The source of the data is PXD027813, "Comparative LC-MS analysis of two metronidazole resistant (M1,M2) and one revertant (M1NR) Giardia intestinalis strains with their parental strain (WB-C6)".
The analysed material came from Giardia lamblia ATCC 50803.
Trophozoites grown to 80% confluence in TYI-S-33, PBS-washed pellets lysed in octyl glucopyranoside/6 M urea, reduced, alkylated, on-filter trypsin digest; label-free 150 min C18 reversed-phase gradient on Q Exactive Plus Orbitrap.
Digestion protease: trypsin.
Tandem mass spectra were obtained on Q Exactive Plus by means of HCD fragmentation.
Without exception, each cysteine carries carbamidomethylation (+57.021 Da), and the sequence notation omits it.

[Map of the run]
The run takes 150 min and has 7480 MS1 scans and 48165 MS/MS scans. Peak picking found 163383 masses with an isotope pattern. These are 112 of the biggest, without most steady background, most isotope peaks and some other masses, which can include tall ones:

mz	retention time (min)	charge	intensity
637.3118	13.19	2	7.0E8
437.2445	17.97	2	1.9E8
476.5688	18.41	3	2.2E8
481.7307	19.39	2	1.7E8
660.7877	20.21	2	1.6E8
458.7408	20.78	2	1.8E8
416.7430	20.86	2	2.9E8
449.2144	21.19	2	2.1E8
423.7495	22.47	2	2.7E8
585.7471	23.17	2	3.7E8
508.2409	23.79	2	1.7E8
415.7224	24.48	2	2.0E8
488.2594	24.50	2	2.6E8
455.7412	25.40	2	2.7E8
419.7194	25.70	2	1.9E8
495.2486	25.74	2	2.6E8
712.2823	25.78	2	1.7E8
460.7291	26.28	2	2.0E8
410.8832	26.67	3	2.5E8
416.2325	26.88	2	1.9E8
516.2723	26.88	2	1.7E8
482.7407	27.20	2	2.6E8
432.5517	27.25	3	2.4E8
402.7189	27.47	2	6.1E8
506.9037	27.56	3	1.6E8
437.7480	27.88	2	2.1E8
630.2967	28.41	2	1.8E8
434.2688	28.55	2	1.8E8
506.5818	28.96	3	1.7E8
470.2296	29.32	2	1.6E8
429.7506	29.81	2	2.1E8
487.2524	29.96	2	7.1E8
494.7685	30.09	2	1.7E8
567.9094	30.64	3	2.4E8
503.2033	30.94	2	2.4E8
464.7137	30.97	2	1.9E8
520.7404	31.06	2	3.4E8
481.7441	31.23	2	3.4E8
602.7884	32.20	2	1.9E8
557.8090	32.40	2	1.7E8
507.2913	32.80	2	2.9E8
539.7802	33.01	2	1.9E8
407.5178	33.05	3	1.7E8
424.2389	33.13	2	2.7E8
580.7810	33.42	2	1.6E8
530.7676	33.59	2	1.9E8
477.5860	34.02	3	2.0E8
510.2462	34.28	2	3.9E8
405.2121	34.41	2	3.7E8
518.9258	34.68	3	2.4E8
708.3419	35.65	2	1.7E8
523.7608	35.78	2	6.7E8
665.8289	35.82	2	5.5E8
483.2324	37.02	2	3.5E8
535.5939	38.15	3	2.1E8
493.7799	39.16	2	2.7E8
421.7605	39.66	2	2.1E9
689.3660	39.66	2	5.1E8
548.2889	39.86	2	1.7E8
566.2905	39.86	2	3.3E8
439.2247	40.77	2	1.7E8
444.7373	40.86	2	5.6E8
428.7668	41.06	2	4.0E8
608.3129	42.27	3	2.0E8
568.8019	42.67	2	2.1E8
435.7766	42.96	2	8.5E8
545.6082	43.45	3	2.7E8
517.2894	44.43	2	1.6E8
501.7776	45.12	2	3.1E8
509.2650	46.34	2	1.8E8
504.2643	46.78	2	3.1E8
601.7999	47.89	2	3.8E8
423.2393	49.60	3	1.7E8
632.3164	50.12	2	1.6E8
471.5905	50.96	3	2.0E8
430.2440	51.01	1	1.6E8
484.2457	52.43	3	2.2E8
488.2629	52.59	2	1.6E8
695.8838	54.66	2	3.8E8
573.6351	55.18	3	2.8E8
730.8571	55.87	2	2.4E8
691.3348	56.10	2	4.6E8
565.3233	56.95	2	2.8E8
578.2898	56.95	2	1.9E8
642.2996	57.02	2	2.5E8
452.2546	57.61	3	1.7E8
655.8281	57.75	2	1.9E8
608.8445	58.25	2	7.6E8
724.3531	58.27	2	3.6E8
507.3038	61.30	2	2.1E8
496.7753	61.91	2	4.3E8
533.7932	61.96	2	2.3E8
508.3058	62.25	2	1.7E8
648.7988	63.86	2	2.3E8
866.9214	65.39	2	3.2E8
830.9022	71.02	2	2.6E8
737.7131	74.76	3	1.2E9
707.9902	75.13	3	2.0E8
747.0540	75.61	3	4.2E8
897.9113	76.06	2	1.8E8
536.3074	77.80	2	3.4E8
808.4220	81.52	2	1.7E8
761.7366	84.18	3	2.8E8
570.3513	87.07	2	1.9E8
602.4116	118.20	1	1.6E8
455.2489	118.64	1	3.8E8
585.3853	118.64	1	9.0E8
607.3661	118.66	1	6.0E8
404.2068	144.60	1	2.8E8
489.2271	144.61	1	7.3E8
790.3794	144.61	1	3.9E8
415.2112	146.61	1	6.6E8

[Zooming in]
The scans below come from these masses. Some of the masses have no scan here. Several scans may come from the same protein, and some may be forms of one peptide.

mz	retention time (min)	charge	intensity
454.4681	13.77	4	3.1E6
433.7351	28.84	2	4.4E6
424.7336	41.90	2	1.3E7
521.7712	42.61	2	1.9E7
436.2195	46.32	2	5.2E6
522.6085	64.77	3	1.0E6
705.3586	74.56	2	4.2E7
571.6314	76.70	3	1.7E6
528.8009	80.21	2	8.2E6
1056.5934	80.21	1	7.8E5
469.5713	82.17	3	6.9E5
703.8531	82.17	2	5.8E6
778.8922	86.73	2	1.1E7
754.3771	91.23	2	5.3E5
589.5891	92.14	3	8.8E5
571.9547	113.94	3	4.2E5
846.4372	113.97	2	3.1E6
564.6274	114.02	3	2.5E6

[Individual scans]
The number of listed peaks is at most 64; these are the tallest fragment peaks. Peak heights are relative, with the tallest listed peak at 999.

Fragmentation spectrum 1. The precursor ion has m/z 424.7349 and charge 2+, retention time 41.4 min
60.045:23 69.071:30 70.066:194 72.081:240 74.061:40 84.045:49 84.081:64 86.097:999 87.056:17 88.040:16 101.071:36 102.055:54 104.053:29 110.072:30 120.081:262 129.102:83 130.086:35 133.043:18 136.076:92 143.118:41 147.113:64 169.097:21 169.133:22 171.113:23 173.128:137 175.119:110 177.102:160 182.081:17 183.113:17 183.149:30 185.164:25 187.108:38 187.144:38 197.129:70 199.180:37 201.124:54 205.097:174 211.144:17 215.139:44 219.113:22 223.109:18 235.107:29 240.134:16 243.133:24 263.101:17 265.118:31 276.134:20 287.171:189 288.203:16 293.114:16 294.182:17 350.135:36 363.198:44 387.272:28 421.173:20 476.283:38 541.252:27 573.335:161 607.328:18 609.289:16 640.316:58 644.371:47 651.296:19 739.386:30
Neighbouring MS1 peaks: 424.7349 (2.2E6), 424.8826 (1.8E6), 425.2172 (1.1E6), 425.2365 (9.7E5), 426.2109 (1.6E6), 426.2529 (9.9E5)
Fragment matches: 175.119 [y(1)], 363.198 [y(3)], 476.283 [y(4)], 573.335 [y(5)], 287.171 [y(5) 2+], 644.371 [y(6)], 205.097 [b(2)], 276.134 [b(3)], 177.102 [a(2)], 169.097 [int. AP], 183.149 [int. PL-CO], 187.144 [int. LT-CO], 197.129 [int. LT-H2O], 211.144 [int. PL], 215.139 [int. LT], 219.113 [int. FA], 60.045 [imm. S], 70.066 [imm. P], 74.061 [imm. T], 86.097 [imm. L/I], 120.081 [imm. F]
Best hit: GFAPLTSR 0.95
From: Tubulin beta chain (P05304)

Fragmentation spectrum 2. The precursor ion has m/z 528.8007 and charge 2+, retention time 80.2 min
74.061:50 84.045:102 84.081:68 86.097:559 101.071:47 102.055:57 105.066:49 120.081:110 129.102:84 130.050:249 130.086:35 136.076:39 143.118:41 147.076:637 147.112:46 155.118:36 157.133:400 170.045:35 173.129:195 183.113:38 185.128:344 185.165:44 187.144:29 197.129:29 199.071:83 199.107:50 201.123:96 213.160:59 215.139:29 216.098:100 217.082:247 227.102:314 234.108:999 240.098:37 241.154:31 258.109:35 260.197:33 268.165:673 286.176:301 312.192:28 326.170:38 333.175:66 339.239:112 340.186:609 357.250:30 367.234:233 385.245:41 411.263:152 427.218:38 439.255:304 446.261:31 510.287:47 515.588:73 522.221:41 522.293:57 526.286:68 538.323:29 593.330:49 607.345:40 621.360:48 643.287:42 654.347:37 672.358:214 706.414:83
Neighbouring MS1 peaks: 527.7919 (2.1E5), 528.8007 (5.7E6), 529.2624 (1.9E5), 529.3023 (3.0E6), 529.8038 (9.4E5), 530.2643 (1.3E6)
Fragment matches: 147.076 [y(1)], 234.108 [y(2)], 333.175 [y(3)], 446.261 [y(4)], 672.358 [y(6)], 185.128 [b(2)], 286.176 [b(3)], 385.245 [b(4)], 130.050 [y(1)-NH3], 216.098 [y(2)-H2O], 217.082 [y(2)-NH3], 654.347 [y(6)-H2O], 268.165 [b(3)-H2O], 367.234 [b(4)-H2O], 593.330 [b(6)-H2O], 706.414 [b(7)-H2O], 157.133 [a(2)], 357.250 [a(4)], 173.129 [int. TV-CO], 183.113 [int. TV-H2O], 185.165 [int. LV-CO], 187.144 [int. LT-CO], 197.129 [int. VP], 199.107 [int. PE-CO], 201.123 [int. TV], 213.160 [int. LV], 215.139 [int. LT], 227.102 [int. PE], 326.170 [int. VPE], 340.186 [int. PEL], 411.263 [int. LTVP], 427.218 [int. TVPE], 439.255 [int. VPEL], 526.286 [int. PELVS], 74.061 [imm. T], 84.045 [imm. E-H2O], 86.097 [imm. L/I], 101.071 [imm. Q], 102.055 [imm. E]
Best hit: ALTVPELVSQ 0.99
From: Tubulin beta chain (P05304)

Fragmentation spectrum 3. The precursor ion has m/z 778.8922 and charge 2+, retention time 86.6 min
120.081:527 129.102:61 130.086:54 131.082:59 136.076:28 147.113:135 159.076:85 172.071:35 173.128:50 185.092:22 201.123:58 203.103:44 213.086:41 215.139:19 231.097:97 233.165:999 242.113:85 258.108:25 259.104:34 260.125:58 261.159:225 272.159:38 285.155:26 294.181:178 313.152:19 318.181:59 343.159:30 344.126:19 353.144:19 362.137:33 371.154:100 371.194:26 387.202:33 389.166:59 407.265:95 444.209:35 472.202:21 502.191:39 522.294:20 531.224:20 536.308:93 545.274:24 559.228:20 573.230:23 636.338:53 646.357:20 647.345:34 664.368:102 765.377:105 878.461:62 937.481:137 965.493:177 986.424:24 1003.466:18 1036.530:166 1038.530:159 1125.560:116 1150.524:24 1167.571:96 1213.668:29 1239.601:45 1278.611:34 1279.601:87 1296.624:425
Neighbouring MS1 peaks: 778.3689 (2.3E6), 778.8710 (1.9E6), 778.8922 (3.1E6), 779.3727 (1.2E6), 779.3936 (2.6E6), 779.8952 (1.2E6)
Fragment matches: 147.113 [y(1)], 294.181 [y(2)], 407.265 [y(3)], 536.308 [y(4)], 664.368 [y(5)], 937.481 [y(7)], 1038.530 [y(8)], 1125.560 [y(9)], 1239.601 [y(10)], 1296.624 [y(11)], 261.159 [b(2)], 318.181 [b(3)], 1150.524 [b(10)], 129.102 [y(1)-H2O], 130.086 [y(1)-NH3], 646.357 [y(5)-H2O], 647.345 [y(5)-NH3], 1278.611 [y(11)-H2O], 1279.601 [y(11)-NH3], 1003.466 [b(9)-H2O], 233.165 [a(2)], 172.071 [int. GN], 258.108 [int. QE], 259.104 [int. GNS], 285.155 [int. IGN], 371.194 [int. IQE], 531.224 [int. CIQE], 120.081 [imm. F]
Best hit: FIGNSTCIQELFK 0.99
From: Tubulin beta chain (P05304)

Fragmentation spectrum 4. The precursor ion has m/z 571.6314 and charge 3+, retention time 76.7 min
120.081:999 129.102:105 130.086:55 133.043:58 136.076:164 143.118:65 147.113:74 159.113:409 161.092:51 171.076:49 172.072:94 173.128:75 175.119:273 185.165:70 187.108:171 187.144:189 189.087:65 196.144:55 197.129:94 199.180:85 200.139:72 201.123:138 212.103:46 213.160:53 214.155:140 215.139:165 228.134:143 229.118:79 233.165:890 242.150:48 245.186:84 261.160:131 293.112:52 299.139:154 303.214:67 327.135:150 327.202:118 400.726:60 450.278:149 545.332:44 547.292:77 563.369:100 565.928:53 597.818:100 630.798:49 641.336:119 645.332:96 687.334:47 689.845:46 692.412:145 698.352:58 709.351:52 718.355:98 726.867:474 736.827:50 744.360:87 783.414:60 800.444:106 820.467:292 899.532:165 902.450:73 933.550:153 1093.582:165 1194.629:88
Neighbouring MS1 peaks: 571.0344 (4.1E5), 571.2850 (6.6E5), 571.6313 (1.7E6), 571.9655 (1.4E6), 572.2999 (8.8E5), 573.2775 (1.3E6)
Against scan 3, this peptide measures about 156.10 Da heavier. Recurring here: that scan's b(2). Shifted by that mass: that scan's y(1) to 303.214 (y(2) here), y(2) to 450.278 (y(3) here), y(3) to 563.369 (y(4) here), y(4) to 692.412 (y(5) here), y(5) to 820.467 (y(6) here).
Fragment matches: 175.119 [y(1)], 303.214 [y(2)], 450.278 [y(3)], 563.369 [y(4)], 692.412 [y(5)], 820.467 [y(6)], 933.550 [y(7)], 1093.582 [y(8)], 547.292 [y(8) 2+], 1194.629 [y(9)], 597.818 [y(9) 2+], 641.336 [y(10) 2+], 698.352 [y(11) 2+], 726.867 [y(12) 2+], 783.414 [y(13) 2+], 261.160 [b(2)], 689.845 [y(11)-NH3 2+], 718.355 [y(12)-NH3 2+], 233.165 [a(2)], 161.092 [int. ST-CO], 171.076 [int. ST-H2O], 172.072 [int. GN], 189.087 [int. ST], 214.155 [int. IQ-CO], 242.150 [int. IQ], 120.081 [imm. F], 133.043 [imm. C(cam)]
Best hit: FIGNSTCIQELFKR 0.99
From: Tubulin beta chain (P05304)

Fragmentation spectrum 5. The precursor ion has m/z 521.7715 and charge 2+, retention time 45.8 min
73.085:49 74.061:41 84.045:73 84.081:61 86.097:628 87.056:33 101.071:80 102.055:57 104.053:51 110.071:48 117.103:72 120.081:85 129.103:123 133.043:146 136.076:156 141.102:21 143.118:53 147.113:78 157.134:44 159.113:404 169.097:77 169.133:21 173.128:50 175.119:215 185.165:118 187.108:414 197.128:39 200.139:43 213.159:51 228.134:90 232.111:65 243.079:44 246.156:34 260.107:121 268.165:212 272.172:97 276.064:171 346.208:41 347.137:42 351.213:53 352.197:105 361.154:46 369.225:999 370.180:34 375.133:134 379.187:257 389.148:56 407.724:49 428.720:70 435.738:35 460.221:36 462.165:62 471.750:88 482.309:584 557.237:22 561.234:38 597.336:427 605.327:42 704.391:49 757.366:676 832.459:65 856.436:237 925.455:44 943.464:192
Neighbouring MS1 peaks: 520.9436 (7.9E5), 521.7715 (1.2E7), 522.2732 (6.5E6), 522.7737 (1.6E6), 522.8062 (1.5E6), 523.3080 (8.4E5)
Fragment matches: 175.119 [y(1)], 272.172 [y(2)], 369.225 [y(3)], 482.309 [y(4)], 597.336 [y(5)], 757.366 [y(6)], 379.187 [y(6) 2+], 856.436 [y(7)], 428.720 [y(7) 2+], 943.464 [y(8)], 187.108 [b(2)], 561.234 [b(5)], 351.213 [y(3)-H2O], 352.197 [y(3)-NH3], 370.180 [y(6)-H2O 2+], 925.455 [y(8)-H2O], 169.097 [b(2)-H2O], 268.165 [b(3)-H2O], 159.113 [a(2)], 232.111 [int. VC-CO], 260.107 [int. VC], 276.064 [int. CD], 347.137 [int. SVC], 375.133 [int. VCD], 389.148 [int. CDI], 462.165 [int. SVCD], 86.097 [imm. L/I], 133.043 [imm. C(cam)]
Best hit: VSVCDIPPR 0.99
From: Tubulin beta chain (P05304)

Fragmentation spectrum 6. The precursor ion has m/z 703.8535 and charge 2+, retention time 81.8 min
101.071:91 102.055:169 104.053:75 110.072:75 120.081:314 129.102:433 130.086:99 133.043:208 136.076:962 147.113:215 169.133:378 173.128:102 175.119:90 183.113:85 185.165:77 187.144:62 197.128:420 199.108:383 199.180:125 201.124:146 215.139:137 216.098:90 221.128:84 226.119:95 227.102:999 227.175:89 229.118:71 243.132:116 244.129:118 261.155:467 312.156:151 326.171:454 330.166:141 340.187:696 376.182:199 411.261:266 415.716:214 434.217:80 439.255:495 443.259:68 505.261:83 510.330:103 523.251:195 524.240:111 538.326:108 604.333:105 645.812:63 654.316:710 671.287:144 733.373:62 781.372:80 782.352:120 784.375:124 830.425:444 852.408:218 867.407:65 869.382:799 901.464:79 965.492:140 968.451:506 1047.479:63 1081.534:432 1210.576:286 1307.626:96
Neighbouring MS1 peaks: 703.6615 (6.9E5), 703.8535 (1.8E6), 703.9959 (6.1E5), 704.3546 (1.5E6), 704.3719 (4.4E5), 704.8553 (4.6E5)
Fragment matches: 147.113 [y(1)], 261.155 [y(2)], 376.182 [y(3)], 523.251 [y(4)], 782.352 [y(6)], 869.382 [y(7)], 968.451 [y(8)], 1081.534 [y(9)], 1210.576 [y(10)], 1307.626 [y(11)], 654.316 [y(11) 2+], 197.128 [b(2)], 326.171 [b(3)], 439.255 [b(4)], 538.326 [b(5)], 129.102 [y(1)-H2O], 130.086 [y(1)-NH3], 244.129 [y(2)-NH3], 645.812 [y(11)-NH3 2+], 169.133 [a(2)], 411.261 [a(4)], 510.330 [a(5)], 199.108 [int. PE-CO], 215.139 [int. EL-CO], 216.098 [int. SQ], 227.102 [int. PE], 243.132 [int. EL], 340.187 [int. PEL], 101.071 [imm. Q], 102.055 [imm. E], 104.053 [imm. M], 120.081 [imm. F]
Best hit: VPELVSQMFDNK 0.99
From: Tubulin beta chain (P05304)

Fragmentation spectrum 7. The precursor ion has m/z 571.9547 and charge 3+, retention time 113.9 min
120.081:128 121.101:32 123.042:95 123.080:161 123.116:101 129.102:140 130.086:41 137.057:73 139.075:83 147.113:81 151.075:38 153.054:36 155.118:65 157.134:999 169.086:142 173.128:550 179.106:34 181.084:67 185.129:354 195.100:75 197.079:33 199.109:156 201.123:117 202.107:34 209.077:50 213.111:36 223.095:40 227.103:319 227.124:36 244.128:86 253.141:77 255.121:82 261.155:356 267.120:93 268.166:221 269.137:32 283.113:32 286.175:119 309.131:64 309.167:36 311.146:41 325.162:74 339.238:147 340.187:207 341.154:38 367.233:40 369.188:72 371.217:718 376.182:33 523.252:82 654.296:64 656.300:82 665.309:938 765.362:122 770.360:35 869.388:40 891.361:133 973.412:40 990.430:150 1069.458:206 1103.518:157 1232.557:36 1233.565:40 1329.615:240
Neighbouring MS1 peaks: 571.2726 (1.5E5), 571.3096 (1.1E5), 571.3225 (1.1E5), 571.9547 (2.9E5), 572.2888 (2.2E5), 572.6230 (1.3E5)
Fragment matches: none made
Best hit: not identified

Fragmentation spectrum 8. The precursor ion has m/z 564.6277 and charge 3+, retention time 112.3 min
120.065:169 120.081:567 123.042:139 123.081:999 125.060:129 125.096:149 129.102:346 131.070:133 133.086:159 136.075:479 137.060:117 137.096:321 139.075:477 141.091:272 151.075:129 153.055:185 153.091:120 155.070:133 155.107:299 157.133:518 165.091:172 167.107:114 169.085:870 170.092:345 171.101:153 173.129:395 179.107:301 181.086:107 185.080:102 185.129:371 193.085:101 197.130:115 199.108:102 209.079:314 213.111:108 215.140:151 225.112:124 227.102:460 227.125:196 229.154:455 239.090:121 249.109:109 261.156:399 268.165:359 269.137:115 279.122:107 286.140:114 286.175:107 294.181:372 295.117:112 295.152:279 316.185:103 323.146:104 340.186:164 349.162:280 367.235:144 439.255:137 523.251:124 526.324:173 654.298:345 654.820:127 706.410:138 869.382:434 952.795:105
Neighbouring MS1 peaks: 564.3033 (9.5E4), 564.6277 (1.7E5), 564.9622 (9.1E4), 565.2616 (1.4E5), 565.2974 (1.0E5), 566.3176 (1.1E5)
Relative to scan 6, the neutral mass is about 285.17 Da heavier. Shared peaks include that scan's y(2), y(4) and y(7).
Fragment matches: 261.156 [y(2)], 523.251 [y(4)], 654.298 [y(5)], 869.382 [y(7)], 185.129 [b(2)], 286.175 [b(3)], 129.102 [y(1)-H2O], 268.165 [b(3)-H2O], 367.235 [b(4)-H2O], 706.410 [b(7)-H2O], 157.133 [a(2)], 340.186 [int. PEL], 439.255 [int. VPEL], 120.081 [imm. F]
Best hit: ALTVPELVSQMFDNK 0.90
From: Tubulin beta chain (P05304)

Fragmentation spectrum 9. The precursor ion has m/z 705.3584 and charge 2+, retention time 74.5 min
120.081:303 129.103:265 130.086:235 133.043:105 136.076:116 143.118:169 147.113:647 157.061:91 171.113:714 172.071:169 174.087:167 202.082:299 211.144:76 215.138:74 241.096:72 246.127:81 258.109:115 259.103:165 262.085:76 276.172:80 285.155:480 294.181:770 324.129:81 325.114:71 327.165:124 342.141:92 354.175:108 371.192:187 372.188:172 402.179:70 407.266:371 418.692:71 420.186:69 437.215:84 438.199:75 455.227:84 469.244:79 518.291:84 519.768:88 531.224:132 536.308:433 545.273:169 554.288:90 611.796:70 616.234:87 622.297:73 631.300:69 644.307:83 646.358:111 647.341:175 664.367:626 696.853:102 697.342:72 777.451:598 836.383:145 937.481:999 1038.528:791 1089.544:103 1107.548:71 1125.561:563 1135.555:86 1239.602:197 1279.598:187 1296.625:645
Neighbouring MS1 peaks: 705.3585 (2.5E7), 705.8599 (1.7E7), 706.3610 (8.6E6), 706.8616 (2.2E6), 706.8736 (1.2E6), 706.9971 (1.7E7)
Compared with scan 3, the neutral mass is about 147.07 Da lighter. The peaks in common include scan 3's y(3), y(4), y(5), y(7), y(8), y(9), y(10) and y(11). Moved by the same mass: that scan's b(3) to 171.113 (b(2) here).
Fragment matches: 147.113 [y(1)], 294.181 [y(2)], 407.266 [y(3)], 536.308 [y(4)], 664.367 [y(5)], 777.451 [y(6)], 937.481 [y(7)], 469.244 [y(7) 2+], 1038.528 [y(8)], 519.768 [y(8) 2+], 1125.561 [y(9)], 1239.602 [y(10)], 1296.625 [y(11)], 171.113 [b(2)], 285.155 [b(3)], 372.188 [b(4)], 129.103 [y(1)-H2O], 130.086 [y(1)-NH3], 276.172 [y(2)-H2O], 646.358 [y(5)-H2O], 647.341 [y(5)-NH3], 1107.548 [y(9)-H2O], 611.796 [y(10)-NH3 2+], 1279.598 [y(11)-NH3], 354.175 [b(4)-H2O], 455.227 [b(5)-H2O], 616.234 [b(6)-NH3], 143.118 [a(2)], 172.071 [int. GN], 174.087 [int. NS-CO], 202.082 [int. NS], 258.109 [int. QE], 259.103 [int. GNS], 262.085 [int. TC], 371.192 [int. IQE], 402.179 [int. CIQ], 531.224 [int. CIQE], 120.081 [imm. F], 133.043 [imm. C(cam)]
Best hit: IGNSTCIQELFK 0.99
From: Tubulin beta chain (P05304)

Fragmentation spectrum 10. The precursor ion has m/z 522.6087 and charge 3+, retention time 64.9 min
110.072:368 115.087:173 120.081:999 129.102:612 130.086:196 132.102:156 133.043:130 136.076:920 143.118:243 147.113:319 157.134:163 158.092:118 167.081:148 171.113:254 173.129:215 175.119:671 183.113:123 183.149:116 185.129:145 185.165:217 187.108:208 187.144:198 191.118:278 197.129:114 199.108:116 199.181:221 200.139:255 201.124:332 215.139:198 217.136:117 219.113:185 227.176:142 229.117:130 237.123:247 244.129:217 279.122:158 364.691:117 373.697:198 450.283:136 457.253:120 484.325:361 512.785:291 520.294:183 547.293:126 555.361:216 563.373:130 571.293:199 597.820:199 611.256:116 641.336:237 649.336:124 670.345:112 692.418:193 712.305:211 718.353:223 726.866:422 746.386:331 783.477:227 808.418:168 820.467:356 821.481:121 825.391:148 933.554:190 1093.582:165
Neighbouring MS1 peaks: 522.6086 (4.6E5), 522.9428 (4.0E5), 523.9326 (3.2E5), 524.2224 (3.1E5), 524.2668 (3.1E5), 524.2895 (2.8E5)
Relative to scan 4, the neutral mass is about 147.07 Da lighter. Shared peaks include that scan's y(4), y(6), y(7), y(8), y(8) 2+, y(9) 2+, y(10) 2+ and y(12) 2+.
Fragment matches: 175.119 [y(1)], 450.283 [y(3)], 563.373 [y(4)], 820.467 [y(6)], 933.554 [y(7)], 1093.582 [y(8)], 547.293 [y(8) 2+], 597.820 [y(9) 2+], 641.336 [y(10) 2+], 726.866 [y(12) 2+], 171.113 [b(2)], 158.092 [y(1)-NH3], 718.353 [y(12)-NH3 2+], 143.118 [a(2)], 120.081 [imm. F], 133.043 [imm. C(cam)]
Best hit: IGNSTCIQELFKR 0.99
From: Tubulin beta chain (P05304)

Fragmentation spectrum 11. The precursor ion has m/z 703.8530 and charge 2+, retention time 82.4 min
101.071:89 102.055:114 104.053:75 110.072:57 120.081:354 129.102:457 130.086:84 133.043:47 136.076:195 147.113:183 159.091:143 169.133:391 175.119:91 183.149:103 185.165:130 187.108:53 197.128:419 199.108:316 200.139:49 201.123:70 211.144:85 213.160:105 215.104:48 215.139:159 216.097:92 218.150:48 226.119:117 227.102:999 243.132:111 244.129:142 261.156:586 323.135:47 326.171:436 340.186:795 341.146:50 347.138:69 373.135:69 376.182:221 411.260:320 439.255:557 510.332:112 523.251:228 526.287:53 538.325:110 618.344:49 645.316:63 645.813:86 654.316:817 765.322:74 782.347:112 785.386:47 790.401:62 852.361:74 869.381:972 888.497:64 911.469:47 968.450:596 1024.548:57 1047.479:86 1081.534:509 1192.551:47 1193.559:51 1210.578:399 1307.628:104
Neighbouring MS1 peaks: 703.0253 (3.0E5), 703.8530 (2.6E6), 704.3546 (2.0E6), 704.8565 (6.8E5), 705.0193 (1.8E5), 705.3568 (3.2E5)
Same precursor as scan 6. Shared peaks include scan 6's y(4), y(6), y(7), y(8), y(9), y(10), y(11) and y(11) 2+.
Fragment matches: 147.113 [y(1)], 261.156 [y(2)], 376.182 [y(3)], 523.251 [y(4)], 782.347 [y(6)], 869.381 [y(7)], 968.450 [y(8)], 1081.534 [y(9)], 1210.578 [y(10)], 1307.628 [y(11)], 654.316 [y(11) 2+], 197.128 [b(2)], 326.171 [b(3)], 439.255 [b(4)], 538.325 [b(5)], 129.102 [y(1)-H2O], 130.086 [y(1)-NH3], 244.129 [y(2)-NH3], 765.322 [y(6)-NH3], 852.361 [y(7)-NH3], 1193.559 [y(10)-NH3], 645.316 [y(11)-H2O 2+], 169.133 [a(2)], 411.260 [a(4)], 510.332 [a(5)], 185.165 [int. LV-CO], 187.108 [int. VS], 199.108 [int. PE-CO], 213.160 [int. LV], 215.139 [int. EL-CO], 216.097 [int. SQ], 227.102 [int. PE], 243.132 [int. EL], 340.186 [int. PEL], 347.138 [int. SQM], 526.287 [int. PELVS], 101.071 [imm. Q], 102.055 [imm. E], 104.053 [imm. M], 120.081 [imm. F], 645.813 [y(11)-H2O 2+ isotope]
Best hit: VPELVSQMFDNK 0.99
From: Tubulin beta chain (P05304)

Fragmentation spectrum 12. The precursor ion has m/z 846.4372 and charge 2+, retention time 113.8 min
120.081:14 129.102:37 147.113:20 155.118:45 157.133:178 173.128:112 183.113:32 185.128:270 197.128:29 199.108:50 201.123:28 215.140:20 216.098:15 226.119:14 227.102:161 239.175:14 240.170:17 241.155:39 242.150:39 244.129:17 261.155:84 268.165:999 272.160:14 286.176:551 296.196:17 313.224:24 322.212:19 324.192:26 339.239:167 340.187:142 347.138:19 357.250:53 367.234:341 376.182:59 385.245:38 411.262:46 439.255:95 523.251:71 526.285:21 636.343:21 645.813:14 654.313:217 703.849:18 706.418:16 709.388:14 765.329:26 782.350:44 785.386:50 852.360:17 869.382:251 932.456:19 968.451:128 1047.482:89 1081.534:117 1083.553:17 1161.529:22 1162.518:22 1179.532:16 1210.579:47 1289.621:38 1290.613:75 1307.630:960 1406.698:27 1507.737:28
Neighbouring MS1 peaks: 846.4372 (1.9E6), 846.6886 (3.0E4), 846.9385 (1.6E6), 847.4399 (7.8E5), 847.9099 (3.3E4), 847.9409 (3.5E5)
Same neutral mass as scan 8, in a different charge state. Recurring here: scan 8's b(2), b(3), y(2), y(4) and y(7).
Fragment matches: 147.113 [y(1)], 261.155 [y(2)], 376.182 [y(3)], 523.251 [y(4)], 782.350 [y(6)], 869.382 [y(7)], 968.451 [y(8)], 1081.534 [y(9)], 1210.579 [y(10)], 1307.630 [y(11)], 654.313 [y(11) 2+], 1406.698 [y(12)], 703.849 [y(12) 2+], 1507.737 [y(13)], 185.128 [b(2)], 286.176 [b(3)], 385.245 [b(4)], 129.102 [y(1)-H2O], 244.129 [y(2)-NH3], 765.329 [y(6)-NH3], 852.360 [y(7)-NH3], 1289.621 [y(11)-H2O], 1290.613 [y(11)-NH3], 268.165 [b(3)-H2O], 367.234 [b(4)-H2O], 706.418 [b(7)-H2O], 157.133 [a(2)], 357.250 [a(4)], 173.128 [int. TV-CO], 183.113 [int. TV-H2O], 197.128 [int. VP], 199.108 [int. PE-CO], 201.123 [int. TV], 215.140 [int. LT], 216.098 [int. SQ], 227.102 [int. PE], 340.187 [int. PEL], 347.138 [int. SQM], 411.262 [int. LTVP], 439.255 [int. VPEL], 526.285 [int. PELVS], 120.081 [imm. F]
Best hit: ALTVPELVSQMFDNK 0.99
From: Tubulin beta chain (P05304)

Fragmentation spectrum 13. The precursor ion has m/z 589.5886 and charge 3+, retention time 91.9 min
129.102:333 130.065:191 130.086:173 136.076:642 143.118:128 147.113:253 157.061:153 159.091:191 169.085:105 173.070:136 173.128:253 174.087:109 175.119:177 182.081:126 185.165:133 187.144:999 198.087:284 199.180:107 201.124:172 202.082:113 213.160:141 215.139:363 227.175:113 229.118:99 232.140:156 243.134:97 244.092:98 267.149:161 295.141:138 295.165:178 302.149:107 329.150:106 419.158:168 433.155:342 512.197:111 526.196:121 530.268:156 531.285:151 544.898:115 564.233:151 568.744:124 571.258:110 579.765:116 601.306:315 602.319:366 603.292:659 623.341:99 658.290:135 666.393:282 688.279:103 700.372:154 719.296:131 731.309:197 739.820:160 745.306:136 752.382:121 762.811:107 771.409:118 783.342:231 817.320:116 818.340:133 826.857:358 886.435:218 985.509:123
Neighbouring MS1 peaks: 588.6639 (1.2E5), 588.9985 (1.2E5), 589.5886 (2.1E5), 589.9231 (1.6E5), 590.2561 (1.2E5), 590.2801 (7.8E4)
Fragment matches: 147.113 [y(1)], 603.292 [y(5)], 302.149 [y(5) 2+], 658.290 [y(10) 2+], 739.820 [y(11) 2+], 783.342 [y(12) 2+], 826.857 [y(13) 2+], 202.082 [b(2)], 129.102 [y(1)-H2O], 130.086 [y(1)-NH3], 731.309 [y(11)-NH3 2+], 818.340 [y(13)-NH3 2+], 174.087 [a(2)], 136.076 [imm. Y], 159.091 [imm. W]
Best hit: NSSYFVEWIPNNMK with a calcium ion in place of two protons (+37.947 Da); the site is not settled 0.40
From: Tubulin beta chain (P05304), if the peptide is right

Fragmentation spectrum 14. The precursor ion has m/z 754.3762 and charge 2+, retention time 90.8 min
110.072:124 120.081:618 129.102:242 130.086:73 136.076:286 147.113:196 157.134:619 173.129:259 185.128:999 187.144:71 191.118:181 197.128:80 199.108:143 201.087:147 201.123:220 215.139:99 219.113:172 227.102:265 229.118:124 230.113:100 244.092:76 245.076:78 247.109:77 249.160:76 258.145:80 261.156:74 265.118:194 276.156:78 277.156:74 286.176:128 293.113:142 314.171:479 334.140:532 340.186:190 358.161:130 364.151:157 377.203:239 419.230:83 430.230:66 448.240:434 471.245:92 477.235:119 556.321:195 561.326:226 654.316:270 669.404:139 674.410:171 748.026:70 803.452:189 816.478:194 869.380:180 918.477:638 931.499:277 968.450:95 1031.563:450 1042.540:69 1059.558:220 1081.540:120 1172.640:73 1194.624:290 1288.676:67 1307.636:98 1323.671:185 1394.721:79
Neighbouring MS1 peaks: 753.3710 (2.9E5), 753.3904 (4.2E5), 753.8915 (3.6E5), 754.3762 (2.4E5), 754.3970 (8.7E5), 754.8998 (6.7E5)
Against scan 6, this peptide measures about 101.05 Da heavier. Recurring here: that scan's y(1), y(2), y(7), y(8), y(9), y(11) and y(11) 2+.
Fragment matches: 147.113 [y(1)], 261.156 [y(2)], 869.380 [y(7)], 968.450 [y(8)], 1081.540 [y(9)], 1307.636 [y(11)], 654.316 [y(11) 2+], 201.123 [b(2)], 129.102 [y(1)-H2O], 130.086 [y(1)-NH3], 173.129 [a(2)], 120.081 [imm. F]
Best hit: TVPELVSQMFDNK 0.85
From: Tubulin beta chain (P05304)

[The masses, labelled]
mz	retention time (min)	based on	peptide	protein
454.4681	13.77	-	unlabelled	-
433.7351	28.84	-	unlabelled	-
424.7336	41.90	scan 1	GFAPLTSR	Tubulin beta chain (P05304)
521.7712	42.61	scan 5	VSVCDIPPR	Tubulin beta chain (P05304)
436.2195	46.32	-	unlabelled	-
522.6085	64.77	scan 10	IGNSTCIQELFKR	Tubulin beta chain (P05304)
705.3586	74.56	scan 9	IGNSTCIQELFK	Tubulin beta chain (P05304)
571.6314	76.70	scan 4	FIGNSTCIQELFKR	Tubulin beta chain (P05304)
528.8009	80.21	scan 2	ALTVPELVSQ	Tubulin beta chain (P05304)
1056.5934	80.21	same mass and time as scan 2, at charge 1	ALTVPELVSQ	Tubulin beta chain (P05304)
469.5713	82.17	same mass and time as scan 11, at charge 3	VPELVSQMFDNK	Tubulin beta chain (P05304)
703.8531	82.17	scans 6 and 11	VPELVSQMFDNK	Tubulin beta chain (P05304)
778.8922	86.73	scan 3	FIGNSTCIQELFK	Tubulin beta chain (P05304)
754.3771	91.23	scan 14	TVPELVSQMFDNK	Tubulin beta chain (P05304)
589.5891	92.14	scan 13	NSSYFVEWIPNNMK with a calcium ion in place of two protons (+37.947 Da); the site is not settled (only a guess)	Tubulin beta chain (P05304), if the peptide is right
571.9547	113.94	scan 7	unlabelled	-
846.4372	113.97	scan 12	ALTVPELVSQMFDNK	Tubulin beta chain (P05304)
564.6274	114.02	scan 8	ALTVPELVSQMFDNK	Tubulin beta chain (P05304)

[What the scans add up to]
- Scans 1, 2, 3, 4, 5, 6, 8, 9, 10, 11, 12 and 14: 10 peptides of Tubulin beta chain (P05304). These scans cover residues 269-276, 283-297, 351-359 and 367-380 of its 446 residues. Scan 13 may belong here too.